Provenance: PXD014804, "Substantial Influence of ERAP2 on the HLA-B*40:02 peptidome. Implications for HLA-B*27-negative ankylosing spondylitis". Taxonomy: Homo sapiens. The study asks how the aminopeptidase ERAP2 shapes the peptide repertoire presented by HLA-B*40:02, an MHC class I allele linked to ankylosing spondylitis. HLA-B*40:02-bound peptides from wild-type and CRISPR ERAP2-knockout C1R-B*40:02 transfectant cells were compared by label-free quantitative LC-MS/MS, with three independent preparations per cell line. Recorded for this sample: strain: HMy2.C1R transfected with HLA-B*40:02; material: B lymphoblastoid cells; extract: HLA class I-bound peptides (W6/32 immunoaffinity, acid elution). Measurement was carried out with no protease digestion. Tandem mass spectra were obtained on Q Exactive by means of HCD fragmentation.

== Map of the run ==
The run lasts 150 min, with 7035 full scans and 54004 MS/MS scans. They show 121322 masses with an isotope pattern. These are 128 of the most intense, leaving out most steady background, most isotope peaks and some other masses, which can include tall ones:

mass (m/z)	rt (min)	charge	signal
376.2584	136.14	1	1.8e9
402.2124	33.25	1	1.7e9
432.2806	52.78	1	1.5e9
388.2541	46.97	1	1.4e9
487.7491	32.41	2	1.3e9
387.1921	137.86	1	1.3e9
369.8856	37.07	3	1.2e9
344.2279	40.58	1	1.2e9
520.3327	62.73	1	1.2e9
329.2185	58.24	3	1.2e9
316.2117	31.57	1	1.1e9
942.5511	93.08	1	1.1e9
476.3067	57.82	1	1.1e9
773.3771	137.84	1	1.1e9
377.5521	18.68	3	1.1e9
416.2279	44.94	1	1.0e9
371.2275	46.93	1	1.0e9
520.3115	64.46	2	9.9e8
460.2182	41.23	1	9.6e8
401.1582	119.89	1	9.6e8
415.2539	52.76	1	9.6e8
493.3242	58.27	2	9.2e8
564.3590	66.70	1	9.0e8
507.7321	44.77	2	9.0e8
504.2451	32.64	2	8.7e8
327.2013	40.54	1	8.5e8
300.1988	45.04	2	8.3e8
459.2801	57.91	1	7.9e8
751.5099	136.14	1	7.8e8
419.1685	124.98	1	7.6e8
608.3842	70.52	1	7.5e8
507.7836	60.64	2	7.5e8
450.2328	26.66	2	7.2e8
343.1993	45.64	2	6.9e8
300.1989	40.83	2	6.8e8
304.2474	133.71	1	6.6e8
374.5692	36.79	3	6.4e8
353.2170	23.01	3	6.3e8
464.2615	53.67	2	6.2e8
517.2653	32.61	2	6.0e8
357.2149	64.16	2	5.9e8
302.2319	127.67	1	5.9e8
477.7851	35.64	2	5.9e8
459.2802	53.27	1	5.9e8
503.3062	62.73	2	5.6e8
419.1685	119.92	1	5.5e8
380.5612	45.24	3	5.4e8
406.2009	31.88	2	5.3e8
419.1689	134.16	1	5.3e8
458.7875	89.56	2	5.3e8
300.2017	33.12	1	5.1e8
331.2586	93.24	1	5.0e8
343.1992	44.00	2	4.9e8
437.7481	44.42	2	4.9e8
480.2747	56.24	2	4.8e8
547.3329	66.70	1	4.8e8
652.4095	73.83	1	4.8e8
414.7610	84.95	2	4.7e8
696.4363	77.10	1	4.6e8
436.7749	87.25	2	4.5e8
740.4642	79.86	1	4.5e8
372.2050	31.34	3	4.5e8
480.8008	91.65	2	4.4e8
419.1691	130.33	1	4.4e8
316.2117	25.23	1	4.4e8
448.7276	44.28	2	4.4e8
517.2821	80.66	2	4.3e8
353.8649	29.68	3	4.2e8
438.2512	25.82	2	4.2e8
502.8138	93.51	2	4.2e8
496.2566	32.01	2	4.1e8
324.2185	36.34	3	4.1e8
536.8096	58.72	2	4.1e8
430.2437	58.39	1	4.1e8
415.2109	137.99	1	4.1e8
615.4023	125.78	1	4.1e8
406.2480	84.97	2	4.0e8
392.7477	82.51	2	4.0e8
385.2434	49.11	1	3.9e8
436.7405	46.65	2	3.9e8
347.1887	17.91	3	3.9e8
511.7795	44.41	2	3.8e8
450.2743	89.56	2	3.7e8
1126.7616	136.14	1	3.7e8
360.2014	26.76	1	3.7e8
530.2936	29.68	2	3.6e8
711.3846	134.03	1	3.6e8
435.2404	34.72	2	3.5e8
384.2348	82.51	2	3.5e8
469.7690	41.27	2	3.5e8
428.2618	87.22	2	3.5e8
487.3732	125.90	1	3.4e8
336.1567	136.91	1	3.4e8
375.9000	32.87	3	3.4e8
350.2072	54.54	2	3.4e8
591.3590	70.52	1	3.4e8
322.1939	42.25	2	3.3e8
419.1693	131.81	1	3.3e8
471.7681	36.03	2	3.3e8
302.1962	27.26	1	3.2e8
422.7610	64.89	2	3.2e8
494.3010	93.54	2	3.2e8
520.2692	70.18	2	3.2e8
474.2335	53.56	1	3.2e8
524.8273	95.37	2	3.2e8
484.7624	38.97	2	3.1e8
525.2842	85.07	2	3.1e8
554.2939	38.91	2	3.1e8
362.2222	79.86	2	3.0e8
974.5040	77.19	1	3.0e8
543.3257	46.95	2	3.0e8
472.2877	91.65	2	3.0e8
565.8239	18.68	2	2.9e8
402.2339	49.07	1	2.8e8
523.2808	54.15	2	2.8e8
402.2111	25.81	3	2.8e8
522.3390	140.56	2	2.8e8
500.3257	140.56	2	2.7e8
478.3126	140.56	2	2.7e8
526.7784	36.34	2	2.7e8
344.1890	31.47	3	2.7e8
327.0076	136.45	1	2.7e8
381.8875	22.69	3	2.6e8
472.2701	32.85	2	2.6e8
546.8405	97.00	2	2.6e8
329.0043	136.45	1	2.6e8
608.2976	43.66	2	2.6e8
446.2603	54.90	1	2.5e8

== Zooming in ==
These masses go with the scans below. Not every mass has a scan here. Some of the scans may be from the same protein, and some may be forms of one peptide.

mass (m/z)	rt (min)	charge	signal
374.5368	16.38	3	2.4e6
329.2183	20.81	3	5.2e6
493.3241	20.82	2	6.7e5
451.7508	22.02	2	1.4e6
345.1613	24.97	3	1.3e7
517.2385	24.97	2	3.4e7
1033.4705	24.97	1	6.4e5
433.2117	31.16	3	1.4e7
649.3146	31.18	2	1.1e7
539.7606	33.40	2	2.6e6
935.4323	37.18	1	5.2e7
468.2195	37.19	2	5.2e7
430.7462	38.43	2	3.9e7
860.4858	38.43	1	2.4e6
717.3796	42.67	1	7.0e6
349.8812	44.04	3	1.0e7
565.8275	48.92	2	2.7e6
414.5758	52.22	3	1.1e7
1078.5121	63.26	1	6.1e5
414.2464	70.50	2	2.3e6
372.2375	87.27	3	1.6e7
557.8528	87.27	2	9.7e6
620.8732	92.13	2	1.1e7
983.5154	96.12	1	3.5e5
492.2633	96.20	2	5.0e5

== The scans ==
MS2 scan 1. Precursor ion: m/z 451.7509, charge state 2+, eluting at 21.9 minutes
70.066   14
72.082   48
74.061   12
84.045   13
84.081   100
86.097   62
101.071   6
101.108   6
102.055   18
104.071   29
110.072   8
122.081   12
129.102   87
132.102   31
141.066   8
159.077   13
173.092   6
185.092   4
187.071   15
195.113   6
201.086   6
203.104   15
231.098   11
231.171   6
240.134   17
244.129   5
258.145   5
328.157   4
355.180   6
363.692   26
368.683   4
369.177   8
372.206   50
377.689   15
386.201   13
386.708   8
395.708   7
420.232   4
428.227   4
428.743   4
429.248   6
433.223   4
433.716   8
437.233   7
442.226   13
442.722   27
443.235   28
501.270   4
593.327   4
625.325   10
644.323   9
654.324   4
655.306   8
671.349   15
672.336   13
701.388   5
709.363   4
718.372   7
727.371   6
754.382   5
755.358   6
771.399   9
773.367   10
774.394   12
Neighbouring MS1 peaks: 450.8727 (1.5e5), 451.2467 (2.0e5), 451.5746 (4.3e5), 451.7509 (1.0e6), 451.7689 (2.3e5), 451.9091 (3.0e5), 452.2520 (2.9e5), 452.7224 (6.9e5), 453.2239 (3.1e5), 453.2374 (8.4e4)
What each peak is: 72.08 = immonium V, 84.05 = immonium E-H2O, 84.08 = immonium K-NH3, 86.10 = immonium L/I, 101.11 = a1, 102.06 = immonium E, 132.10 = y1, 231.17 = y2, 244.13 = b2, 328.16 = b6-NH3 2+, 377.69 = b7-NH3 2+, 386.20 = b7 2+, 443.24 = precursor-NH3 2+, 501.27 = b4, 654.32 = b6-H2O, 655.31 = b6-NH3, 672.34 = b6, 754.38 = b7-NH3, 771.40 = b7, 774.39 = y7
Possible peptides: {"KDKEGNVL": "98%"}
Source protein: Centrosomal P4.1-associated protein (CPAP, Q9HC77)

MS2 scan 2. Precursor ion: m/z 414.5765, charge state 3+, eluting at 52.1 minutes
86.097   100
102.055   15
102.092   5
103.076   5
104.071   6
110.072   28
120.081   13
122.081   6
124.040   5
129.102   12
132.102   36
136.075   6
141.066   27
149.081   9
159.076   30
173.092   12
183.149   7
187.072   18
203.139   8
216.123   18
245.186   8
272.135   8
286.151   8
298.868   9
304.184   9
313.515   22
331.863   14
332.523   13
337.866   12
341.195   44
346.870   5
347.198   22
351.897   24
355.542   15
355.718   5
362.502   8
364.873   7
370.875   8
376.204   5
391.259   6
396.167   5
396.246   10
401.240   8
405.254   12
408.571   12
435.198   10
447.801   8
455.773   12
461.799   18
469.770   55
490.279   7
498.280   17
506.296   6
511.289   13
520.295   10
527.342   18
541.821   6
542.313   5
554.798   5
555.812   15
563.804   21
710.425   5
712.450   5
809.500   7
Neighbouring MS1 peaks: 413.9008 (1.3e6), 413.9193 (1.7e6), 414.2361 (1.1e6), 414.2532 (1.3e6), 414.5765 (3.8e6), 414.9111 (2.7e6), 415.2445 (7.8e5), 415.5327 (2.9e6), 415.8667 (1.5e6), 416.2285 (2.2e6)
What each peak is: 86.10 = immonium L/I, 102.06 = immonium E, 110.07 = immonium H, 120.08 = immonium F, 132.10 = y1, 203.14 = y2, 286.15 = b2, 304.18 = y3, 396.25 = y7-H2O 2+, 401.24 = b6 2+, 405.25 = y7 2+, 408.57 = precursor-H2O 3+, 469.77 = b7 2+, 511.29 = b8-H2O 2+, 520.30 = b8 2+, 555.81 = b9 2+, 809.50 = y7
Possible peptides: {"REFRVLHTAL": "99%"}
Source protein: Ubiquitin-like protein 7 (UBL7, Q96S82)

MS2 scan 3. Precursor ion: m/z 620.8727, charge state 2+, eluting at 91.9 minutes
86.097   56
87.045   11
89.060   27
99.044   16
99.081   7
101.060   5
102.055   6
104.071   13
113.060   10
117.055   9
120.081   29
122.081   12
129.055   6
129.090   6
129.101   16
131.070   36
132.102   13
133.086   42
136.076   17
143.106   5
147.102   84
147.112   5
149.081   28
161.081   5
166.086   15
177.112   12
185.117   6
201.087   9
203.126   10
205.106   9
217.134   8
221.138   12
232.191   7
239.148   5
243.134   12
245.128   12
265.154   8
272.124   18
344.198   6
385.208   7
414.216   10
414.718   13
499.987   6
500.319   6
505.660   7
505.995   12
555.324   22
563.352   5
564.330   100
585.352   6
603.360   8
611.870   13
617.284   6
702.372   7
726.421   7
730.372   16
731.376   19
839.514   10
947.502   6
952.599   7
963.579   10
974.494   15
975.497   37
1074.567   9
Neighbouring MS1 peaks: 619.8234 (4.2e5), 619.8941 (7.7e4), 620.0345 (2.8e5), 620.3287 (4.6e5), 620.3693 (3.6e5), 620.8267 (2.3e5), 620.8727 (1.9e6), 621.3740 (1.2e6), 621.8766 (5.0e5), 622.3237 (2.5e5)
What each peak is: no assignments
Possible peptides: unidentified

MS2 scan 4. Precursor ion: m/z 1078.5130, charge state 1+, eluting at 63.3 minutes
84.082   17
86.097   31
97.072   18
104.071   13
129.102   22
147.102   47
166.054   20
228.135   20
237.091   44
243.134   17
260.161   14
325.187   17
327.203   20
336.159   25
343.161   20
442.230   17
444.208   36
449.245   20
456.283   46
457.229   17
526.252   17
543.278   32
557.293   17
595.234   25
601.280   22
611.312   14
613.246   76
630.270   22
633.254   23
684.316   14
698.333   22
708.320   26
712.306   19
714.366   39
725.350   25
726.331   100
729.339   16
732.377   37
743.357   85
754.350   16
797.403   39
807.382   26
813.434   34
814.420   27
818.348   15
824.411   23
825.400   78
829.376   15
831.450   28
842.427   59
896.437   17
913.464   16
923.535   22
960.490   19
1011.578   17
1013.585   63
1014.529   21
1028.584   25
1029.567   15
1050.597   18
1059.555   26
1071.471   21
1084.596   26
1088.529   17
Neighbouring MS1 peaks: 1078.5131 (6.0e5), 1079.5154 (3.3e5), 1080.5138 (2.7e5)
What each peak is: 86.10 = immonium L/I, 166.05 = y1, 237.09 = y2, 327.20 = int. NLV, 336.16 = y3, 343.16 = int. DNL, 442.23 = int. DNLV, 444.21 = int. LTDN, 449.25 = y4, 613.25 = b6-NH3, 630.27 = b6, 725.35 = b7-H2O, 726.33 = b7-NH3, 743.36 = b7, 824.41 = b8-H2O, 825.40 = b8-NH3, 842.43 = b8, 896.44 = b9-NH3, 913.46 = b9
Possible peptides: {"GELTDNLVAM[Oxidation]": "60%", "DTIGQDLVAM[Oxidation]": "25%"}
More than one sequence is compatible with the scan.
Source protein: Gem-associated protein 5 (GEMIN5, Q8TEQ6), if the peptide is right

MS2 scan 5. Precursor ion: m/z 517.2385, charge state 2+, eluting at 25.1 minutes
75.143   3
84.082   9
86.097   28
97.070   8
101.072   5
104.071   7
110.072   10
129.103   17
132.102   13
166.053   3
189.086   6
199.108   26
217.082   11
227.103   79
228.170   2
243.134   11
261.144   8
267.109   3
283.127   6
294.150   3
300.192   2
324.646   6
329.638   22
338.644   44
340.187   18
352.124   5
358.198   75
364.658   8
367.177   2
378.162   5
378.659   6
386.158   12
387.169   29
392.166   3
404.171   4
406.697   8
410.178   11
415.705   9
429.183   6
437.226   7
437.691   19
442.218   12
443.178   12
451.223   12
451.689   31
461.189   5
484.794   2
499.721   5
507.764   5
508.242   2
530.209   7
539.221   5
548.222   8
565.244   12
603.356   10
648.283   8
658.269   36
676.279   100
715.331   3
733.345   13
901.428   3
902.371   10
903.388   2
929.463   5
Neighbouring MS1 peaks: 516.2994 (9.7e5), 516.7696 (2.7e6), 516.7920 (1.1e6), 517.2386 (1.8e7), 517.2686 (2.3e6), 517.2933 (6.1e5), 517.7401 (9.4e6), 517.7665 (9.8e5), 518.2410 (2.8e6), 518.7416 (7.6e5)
What each peak is: 86.10 = immonium L/I, 101.07 = immonium Q, 110.07 = immonium H, 132.10 = y1, 199.11 = int. PE-CO, 227.10 = int. PE, 243.13 = y2-H2O, 261.14 = y2, 267.11 = b2, 329.64 = b6-H2O 2+, 338.64 = b6 2+, 340.19 = y3-H2O, 358.20 = y3, 378.16 = b7-H2O 2+, 378.66 = b7-NH3 2+, 386.16 = b3-H2O, 387.17 = b7 2+, 404.17 = b3, 410.18 = int. HGSQ, 443.18 = b4-H2O, 451.69 = b8 2+, 461.19 = b4, 530.21 = b5-H2O, 548.22 = b5, 648.28 = a6, 658.27 = b6-H2O, 676.28 = b6, 902.37 = b8
Possible peptides: {"HEHGSQPEL": "99%"}
Source protein: Gem-associated protein 5 (GEMIN5, Q8TEQ6)

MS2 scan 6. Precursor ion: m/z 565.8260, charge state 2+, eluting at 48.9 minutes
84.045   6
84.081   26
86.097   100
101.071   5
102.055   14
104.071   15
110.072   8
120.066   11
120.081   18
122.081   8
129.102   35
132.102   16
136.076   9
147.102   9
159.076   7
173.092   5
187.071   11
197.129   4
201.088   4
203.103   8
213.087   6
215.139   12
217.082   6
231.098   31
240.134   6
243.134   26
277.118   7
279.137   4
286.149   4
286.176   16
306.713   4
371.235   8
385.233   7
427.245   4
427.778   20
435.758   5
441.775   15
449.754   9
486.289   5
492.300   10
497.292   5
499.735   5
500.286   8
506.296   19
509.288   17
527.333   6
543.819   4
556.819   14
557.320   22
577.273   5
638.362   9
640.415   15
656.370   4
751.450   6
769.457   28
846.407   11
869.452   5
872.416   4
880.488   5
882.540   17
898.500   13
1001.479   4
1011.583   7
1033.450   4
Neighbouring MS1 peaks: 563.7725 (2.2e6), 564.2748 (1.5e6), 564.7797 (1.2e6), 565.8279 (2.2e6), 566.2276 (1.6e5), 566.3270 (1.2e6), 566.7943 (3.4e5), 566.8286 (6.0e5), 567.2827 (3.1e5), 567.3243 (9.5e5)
What each peak is: 84.05 = immonium E-H2O, 84.08 = immonium K-NH3, 86.10 = immonium L/I, 102.06 = y1-H2O, 120.07 = y1, 215.14 = int. IE-CO, 231.10 = y2-H2O, 243.13 = int. IE, 286.15 = b2, 385.23 = b6 2+, 441.78 = b7 2+, 497.29 = b8-H2O 2+, 506.30 = b8 2+, 527.33 = b4, 556.82 = precursor-H2O 2+, 640.42 = b5, 751.45 = b6-H2O, 769.46 = b6, 882.54 = b7, 1011.58 = b8
Possible peptides: {"REKIIELET": "99%"}
Source protein: Centrosomal P4.1-associated protein (CPAP, Q9HC77)

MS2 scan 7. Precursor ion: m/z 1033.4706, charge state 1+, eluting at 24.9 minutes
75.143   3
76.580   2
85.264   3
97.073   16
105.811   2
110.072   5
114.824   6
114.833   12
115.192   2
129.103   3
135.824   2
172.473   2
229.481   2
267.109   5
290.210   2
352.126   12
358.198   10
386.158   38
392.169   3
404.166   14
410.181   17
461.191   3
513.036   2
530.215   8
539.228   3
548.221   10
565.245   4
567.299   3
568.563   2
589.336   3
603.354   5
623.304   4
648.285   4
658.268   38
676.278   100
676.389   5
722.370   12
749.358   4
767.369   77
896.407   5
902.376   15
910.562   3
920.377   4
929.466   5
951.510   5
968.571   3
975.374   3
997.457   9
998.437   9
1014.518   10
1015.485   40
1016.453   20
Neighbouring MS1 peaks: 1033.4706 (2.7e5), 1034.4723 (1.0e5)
Same neutral mass as scan 5, in a different charge state and at about the same time. The peaks in common include that scan's b2, b3, b4, b5, b6, b8 and y3.
What each peak is: 110.07 = immonium H, 267.11 = b2, 358.20 = y3, 404.17 = b3, 410.18 = int. HGSQ, 461.19 = b4, 530.22 = b5-H2O, 548.22 = b5, 648.29 = a6, 658.27 = b6-H2O, 676.28 = b6, 749.36 = y7-H2O, 767.37 = y7, 896.41 = y8, 902.38 = b8, 1016.45 = precursor-NH3
Possible peptides: {"HEHGSQPEL": "99%"}
Source protein: Gem-associated protein 5 (GEMIN5, Q8TEQ6)

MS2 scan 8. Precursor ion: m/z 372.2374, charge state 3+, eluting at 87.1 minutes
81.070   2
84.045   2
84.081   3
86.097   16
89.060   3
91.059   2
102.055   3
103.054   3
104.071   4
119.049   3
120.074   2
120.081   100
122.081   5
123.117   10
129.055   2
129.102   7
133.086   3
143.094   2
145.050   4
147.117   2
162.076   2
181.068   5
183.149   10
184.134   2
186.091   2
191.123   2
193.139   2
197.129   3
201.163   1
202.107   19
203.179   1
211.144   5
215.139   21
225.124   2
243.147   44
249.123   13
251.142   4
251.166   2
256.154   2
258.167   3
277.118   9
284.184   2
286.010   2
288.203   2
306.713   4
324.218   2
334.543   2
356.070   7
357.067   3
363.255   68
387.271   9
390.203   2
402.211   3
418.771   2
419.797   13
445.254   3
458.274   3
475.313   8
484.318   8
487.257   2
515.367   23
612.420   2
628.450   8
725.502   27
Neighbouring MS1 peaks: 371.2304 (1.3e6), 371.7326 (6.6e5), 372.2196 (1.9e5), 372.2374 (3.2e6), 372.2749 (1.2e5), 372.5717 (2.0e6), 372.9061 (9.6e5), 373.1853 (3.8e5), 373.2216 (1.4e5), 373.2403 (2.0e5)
What each peak is: 84.05 = immonium E-H2O, 84.08 = immonium K-NH3, 86.10 = immonium L/I, 102.06 = immonium E, 120.08 = immonium F, 183.15 = int. IP-CO, 211.14 = int. IP, 249.12 = a2, 277.12 = b2, 288.20 = y2, 363.26 = y6 2+, 387.27 = y3, 390.20 = b3, 419.80 = y7 2+, 475.31 = y8-H2O 2+, 484.32 = y8 2+, 487.26 = b4, 515.37 = y4, 628.45 = y5, 725.50 = y6
Possible peptides: {"FEIPIKVRL": "99%"}
Source protein: Long-chain-fatty-acid--CoA ligase 4 (ACSL4, O60488)

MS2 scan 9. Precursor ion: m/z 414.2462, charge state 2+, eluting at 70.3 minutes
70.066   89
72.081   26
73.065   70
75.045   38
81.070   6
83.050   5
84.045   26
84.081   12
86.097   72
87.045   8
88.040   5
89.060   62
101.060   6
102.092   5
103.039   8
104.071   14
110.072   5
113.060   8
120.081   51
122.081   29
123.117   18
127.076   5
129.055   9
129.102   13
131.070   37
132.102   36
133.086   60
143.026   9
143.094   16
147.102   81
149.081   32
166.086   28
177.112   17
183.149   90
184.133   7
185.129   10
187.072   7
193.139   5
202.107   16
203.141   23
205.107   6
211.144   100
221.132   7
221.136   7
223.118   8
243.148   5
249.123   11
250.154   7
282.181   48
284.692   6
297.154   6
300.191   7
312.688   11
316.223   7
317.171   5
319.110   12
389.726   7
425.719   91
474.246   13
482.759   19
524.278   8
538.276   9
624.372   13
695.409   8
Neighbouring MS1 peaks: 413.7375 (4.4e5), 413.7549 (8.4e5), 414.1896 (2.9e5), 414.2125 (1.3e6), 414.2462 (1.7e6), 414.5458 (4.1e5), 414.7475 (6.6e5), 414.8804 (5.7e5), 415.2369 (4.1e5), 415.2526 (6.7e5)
What each peak is: no assignments
Possible peptides: no confident match

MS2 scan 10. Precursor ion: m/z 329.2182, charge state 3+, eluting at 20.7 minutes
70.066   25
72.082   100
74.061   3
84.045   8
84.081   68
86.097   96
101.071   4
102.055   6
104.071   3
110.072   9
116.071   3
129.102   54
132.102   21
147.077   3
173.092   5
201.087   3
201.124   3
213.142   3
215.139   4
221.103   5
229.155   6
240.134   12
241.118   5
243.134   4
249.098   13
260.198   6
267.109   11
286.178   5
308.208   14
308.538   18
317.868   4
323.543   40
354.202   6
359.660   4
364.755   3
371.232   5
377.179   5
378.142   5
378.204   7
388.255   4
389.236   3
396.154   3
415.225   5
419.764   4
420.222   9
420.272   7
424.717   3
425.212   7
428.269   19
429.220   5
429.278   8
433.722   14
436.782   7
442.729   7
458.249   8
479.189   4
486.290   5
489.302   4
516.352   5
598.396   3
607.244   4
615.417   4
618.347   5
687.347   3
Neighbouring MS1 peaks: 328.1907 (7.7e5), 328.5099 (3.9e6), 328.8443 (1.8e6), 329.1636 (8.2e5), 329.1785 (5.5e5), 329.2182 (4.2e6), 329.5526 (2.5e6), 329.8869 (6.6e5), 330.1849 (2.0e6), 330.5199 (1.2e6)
What each peak is: 72.08 = immonium V, 84.05 = immonium E-H2O, 84.08 = immonium K-NH3, 86.10 = immonium L/I, 101.07 = immonium Q, 102.06 = immonium E, 132.10 = y1, 240.13 = b2-H2O, 241.12 = b2-NH3, 243.13 = y2-NH3, 308.21 = y5 2+, 323.54 = precursor-NH3 3+, 354.20 = b3-NH3, 364.76 = y6 2+, 371.23 = b3, 388.26 = y3, 420.27 = y7-H2O 2+, 429.28 = y7 2+, 516.35 = y4, 598.40 = b5, 615.42 = y5
Possible peptides: {"KELVKKQL": "99%"}
Source protein: Ribosomal RNA processing protein 36 homolog (RRP36, Q96EU6)

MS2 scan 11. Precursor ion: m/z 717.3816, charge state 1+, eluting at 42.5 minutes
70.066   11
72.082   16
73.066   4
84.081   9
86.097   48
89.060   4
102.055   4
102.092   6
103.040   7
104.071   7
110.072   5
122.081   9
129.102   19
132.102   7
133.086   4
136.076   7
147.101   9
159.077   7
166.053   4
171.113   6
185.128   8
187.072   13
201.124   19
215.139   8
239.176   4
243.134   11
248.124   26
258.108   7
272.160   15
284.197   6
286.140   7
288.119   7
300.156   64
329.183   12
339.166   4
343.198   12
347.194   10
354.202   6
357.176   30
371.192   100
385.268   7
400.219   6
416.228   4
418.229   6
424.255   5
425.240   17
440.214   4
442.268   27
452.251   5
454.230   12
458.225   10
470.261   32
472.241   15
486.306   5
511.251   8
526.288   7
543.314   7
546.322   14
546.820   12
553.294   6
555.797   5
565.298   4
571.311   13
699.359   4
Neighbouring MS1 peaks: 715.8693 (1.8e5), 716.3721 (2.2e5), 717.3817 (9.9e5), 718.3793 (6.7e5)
What each peak is: 72.08 = immonium V, 86.10 = immonium L/I, 102.06 = immonium E, 159.08 = a2, 171.11 = int. AV, 185.13 = int. IA, 187.07 = b2, 201.12 = int. VT, 215.14 = int. EI-CO, 243.13 = int. EI, 248.12 = y3, 272.16 = a3, 284.20 = int. IAV, 300.16 = b3, 329.18 = y4-H2O, 343.20 = a4, 347.19 = y4, 371.19 = b4, 400.22 = y5-H2O, 418.23 = y5, 442.27 = a5, 452.25 = b5-H2O, 470.26 = b5, 543.31 = a6, 553.29 = b6-H2O, 571.31 = b6
Possible peptides: {"GEIAVTGA": "98%"}
Source protein: Protein mono-ADP-ribosyltransferase PARP9 (PARP9, Q8IXQ6)

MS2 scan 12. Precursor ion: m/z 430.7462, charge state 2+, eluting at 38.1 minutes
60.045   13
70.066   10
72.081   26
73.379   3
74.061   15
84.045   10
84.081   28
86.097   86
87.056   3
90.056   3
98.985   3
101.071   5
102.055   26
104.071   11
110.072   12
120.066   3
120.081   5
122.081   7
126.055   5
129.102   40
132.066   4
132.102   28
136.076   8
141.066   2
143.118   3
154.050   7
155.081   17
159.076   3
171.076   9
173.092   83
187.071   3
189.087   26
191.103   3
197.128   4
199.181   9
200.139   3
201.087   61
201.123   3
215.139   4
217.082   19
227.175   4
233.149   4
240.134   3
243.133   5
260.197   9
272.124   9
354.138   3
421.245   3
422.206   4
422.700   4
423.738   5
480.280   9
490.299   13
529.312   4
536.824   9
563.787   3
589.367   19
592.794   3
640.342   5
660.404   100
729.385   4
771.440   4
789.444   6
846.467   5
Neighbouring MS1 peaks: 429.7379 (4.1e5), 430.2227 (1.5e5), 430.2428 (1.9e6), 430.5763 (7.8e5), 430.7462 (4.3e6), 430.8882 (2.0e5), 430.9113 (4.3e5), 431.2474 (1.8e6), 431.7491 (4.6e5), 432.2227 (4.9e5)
What each peak is: 72.08 = immonium V, 74.06 = immonium T, 84.05 = immonium E-H2O, 86.10 = immonium L/I, 102.06 = immonium E, 132.10 = y1, 173.09 = a2, 201.09 = b2, 215.14 = y2-H2O, 233.15 = y2, 272.12 = b3, 490.30 = y4, 589.37 = y5, 660.40 = y6, 729.39 = b7, 771.44 = y7-H2O, 789.44 = y7
Possible peptides: {"AEAVRTTL": "99%"}
Source protein: T-complex protein 1 subunit eta (CCT7, Q99832)

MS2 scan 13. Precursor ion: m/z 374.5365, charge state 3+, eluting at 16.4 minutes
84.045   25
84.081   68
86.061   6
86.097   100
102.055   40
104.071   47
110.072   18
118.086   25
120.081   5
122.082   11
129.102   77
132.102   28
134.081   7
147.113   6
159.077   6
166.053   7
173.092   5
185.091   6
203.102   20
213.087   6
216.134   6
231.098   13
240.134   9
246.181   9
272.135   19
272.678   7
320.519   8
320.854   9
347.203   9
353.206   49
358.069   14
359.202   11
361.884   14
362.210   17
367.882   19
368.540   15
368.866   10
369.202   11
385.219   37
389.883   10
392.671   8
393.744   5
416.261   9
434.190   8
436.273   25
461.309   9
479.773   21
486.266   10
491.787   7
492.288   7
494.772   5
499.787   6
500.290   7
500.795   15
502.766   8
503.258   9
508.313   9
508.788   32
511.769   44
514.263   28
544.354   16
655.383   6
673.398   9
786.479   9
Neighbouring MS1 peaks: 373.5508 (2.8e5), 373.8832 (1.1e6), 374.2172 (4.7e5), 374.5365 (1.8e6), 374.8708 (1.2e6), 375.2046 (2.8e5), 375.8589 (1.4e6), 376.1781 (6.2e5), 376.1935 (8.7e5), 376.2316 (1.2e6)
What each peak is: 84.05 = immonium E-H2O, 84.08 = immonium K-NH3, 86.10 = immonium L/I, 102.06 = immonium E, 118.09 = y1, 246.18 = y2, 272.14 = b2, 353.21 = precursor-CH4SO 3+, 368.54 = precursor-H2O 3+, 368.87 = precursor-NH3 3+, 369.20 = y6 2+, 385.22 = b3, 461.31 = y4, 486.27 = a4, 502.77 = b8 2+, 514.26 = b4
Possible peptides: {"RDLEM[Oxidation]SKKV": "99%"}
Source protein: Sororin (CDCA5, Q96FF9)

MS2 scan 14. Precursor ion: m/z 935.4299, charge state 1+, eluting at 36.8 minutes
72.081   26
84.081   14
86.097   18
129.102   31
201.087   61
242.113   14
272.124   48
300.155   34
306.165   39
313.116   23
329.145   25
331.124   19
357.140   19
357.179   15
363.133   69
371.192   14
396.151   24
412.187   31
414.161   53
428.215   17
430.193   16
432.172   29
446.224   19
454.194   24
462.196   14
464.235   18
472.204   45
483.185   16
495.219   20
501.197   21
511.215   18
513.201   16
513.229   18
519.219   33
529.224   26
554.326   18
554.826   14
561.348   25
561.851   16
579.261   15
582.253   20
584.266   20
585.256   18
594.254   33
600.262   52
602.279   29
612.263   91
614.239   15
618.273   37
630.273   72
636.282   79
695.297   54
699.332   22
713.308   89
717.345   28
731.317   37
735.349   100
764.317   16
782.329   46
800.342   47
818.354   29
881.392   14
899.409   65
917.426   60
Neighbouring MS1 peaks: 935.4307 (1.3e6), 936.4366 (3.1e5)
What each peak is: 72.08 = immonium V, 201.09 = b2, 272.12 = int. VGD, 300.16 = b3, 306.17 = y3, 329.15 = int. VGDG, 331.12 = int. GDGT, 357.18 = b4, 446.22 = y5-H2O, 454.19 = b5-H2O, 464.24 = y5, 472.20 = b5, 511.22 = b6-H2O, 529.22 = b6, 579.26 = y6, 602.28 = a7, 612.26 = b7-H2O, 618.27 = y7-H2O, 630.27 = b7, 636.28 = y7, 713.31 = b8-H2O, 717.35 = y8-H2O, 731.32 = b8, 735.35 = y8, 800.34 = b9-H2O, 818.35 = b9, 917.43 = precursor-H2O
Possible peptides: {"AEVGDGTTSV": "99%"}
Source protein: T-complex protein 1 subunit eta (CCT7, Q99832)

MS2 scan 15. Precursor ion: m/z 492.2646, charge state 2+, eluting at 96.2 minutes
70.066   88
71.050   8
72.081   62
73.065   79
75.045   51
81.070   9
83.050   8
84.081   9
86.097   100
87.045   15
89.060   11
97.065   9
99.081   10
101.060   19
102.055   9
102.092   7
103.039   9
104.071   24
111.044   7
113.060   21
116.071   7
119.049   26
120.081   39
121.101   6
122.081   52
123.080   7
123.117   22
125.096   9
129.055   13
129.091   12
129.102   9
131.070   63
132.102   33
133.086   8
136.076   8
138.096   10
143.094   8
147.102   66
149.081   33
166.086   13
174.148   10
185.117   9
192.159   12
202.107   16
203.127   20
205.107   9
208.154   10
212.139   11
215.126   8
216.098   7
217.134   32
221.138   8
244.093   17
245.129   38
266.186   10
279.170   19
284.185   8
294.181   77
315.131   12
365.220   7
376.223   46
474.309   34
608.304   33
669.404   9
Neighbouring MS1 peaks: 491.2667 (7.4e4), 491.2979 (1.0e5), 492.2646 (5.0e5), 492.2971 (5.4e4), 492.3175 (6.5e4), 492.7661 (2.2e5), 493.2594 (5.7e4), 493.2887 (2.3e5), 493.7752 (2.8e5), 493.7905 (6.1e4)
What each peak is: 70.07 = immonium P, 72.08 = immonium V, 86.10 = immonium L/I, 102.06 = immonium E, 120.08 = immonium F, 132.10 = y1, 216.10 = a2, 244.09 = b2, 279.17 = y2, 294.18 = int. PPV, 315.13 = b3, 365.22 = int. APPV, 376.22 = y3, 608.30 = b6, 669.40 = y6
Possible peptides: {"NEAPPVPFL": "99%"}
Source protein: GPI-anchor transamidase component PIGT (PIGT, Q969N2)

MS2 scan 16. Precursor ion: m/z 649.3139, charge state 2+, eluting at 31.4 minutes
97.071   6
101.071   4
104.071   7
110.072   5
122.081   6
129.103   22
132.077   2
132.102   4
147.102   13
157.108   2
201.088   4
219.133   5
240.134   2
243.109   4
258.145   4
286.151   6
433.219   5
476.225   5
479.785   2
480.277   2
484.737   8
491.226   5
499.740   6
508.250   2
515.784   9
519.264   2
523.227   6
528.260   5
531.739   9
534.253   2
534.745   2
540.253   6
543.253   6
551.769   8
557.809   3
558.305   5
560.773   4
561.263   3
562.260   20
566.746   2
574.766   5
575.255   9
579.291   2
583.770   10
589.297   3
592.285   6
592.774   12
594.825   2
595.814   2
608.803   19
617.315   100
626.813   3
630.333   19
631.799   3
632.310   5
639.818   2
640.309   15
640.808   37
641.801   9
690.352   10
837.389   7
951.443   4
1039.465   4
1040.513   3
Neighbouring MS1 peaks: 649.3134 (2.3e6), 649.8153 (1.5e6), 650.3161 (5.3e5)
What each peak is: 101.07 = immonium Q, 132.10 = y1, 219.13 = y2, 286.15 = b2, 433.22 = b3, 476.23 = b7 2+, 531.74 = b8-NH3 2+, 534.25 = int. EFEK, 540.25 = b8 2+, 562.26 = b4, 574.77 = b9-H2O 2+, 575.26 = b9-NH3 2+, 583.77 = b9 2+, 617.32 = precursor-CH4SO 2+, 640.31 = precursor-H2O 2+, 640.81 = precursor-NH3 2+, 690.35 = b5, 837.39 = b6, 951.44 = b7
Possible peptides: {"REFEKM[Oxidation]NQSL": "99%"}
Source protein: DNA mismatch repair protein Msh6 (MSH6, P52701)

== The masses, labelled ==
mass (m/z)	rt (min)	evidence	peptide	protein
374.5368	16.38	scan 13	RDLEM[Oxidation]SKKV	CDCA5
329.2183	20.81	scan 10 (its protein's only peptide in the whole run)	KELVKKQL	RRP36 (rests on one peptide)
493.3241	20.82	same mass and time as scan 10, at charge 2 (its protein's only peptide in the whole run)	KELVKKQL	RRP36 (rests on one peptide)
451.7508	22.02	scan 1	KDKEGNVL	CPAP
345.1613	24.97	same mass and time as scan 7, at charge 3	HEHGSQPEL	GEMIN5
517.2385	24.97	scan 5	HEHGSQPEL	GEMIN5
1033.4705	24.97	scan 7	HEHGSQPEL	GEMIN5
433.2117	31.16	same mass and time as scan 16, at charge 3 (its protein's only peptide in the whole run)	REFEKM[Oxidation]NQSL	MSH6 (rests on one peptide)
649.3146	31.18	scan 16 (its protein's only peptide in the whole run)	REFEKM[Oxidation]NQSL	MSH6 (rests on one peptide)
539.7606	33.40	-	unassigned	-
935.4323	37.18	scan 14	AEVGDGTTSV	CCT7
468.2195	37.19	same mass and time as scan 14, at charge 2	AEVGDGTTSV	CCT7
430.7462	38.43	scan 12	AEAVRTTL	CCT7
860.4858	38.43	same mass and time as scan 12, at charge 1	AEAVRTTL	CCT7
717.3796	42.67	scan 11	GEIAVTGA	PARP9
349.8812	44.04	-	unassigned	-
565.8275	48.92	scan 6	REKIIELET	CPAP
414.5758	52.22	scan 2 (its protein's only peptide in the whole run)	REFRVLHTAL	UBL7 (rests on one peptide)
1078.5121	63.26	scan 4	GELTDNLVAM[Oxidation] (uncertain)	GEMIN5, if the peptide is right
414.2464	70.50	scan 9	unassigned	-
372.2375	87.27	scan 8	FEIPIKVRL	ACSL4
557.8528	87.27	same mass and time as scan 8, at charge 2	FEIPIKVRL	ACSL4
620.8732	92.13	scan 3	unassigned	-
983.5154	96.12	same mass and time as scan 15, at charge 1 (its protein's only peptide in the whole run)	NEAPPVPFL	PIGT (rests on one peptide)
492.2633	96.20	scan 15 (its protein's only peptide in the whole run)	NEAPPVPFL	PIGT (rests on one peptide)

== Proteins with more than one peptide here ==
- Scans 1 and 6: 2 peptides of Centrosomal P4.1-associated protein (CPAP, Q9HC77). These scans cover residues 907-915 and 1326-1333 of its 1338 residues.
- Scans 12 and 14: 2 peptides of T-complex protein 1 subunit eta (CCT7, Q99832). These scans cover residues 33-40 and 88-97 of its 543 residues.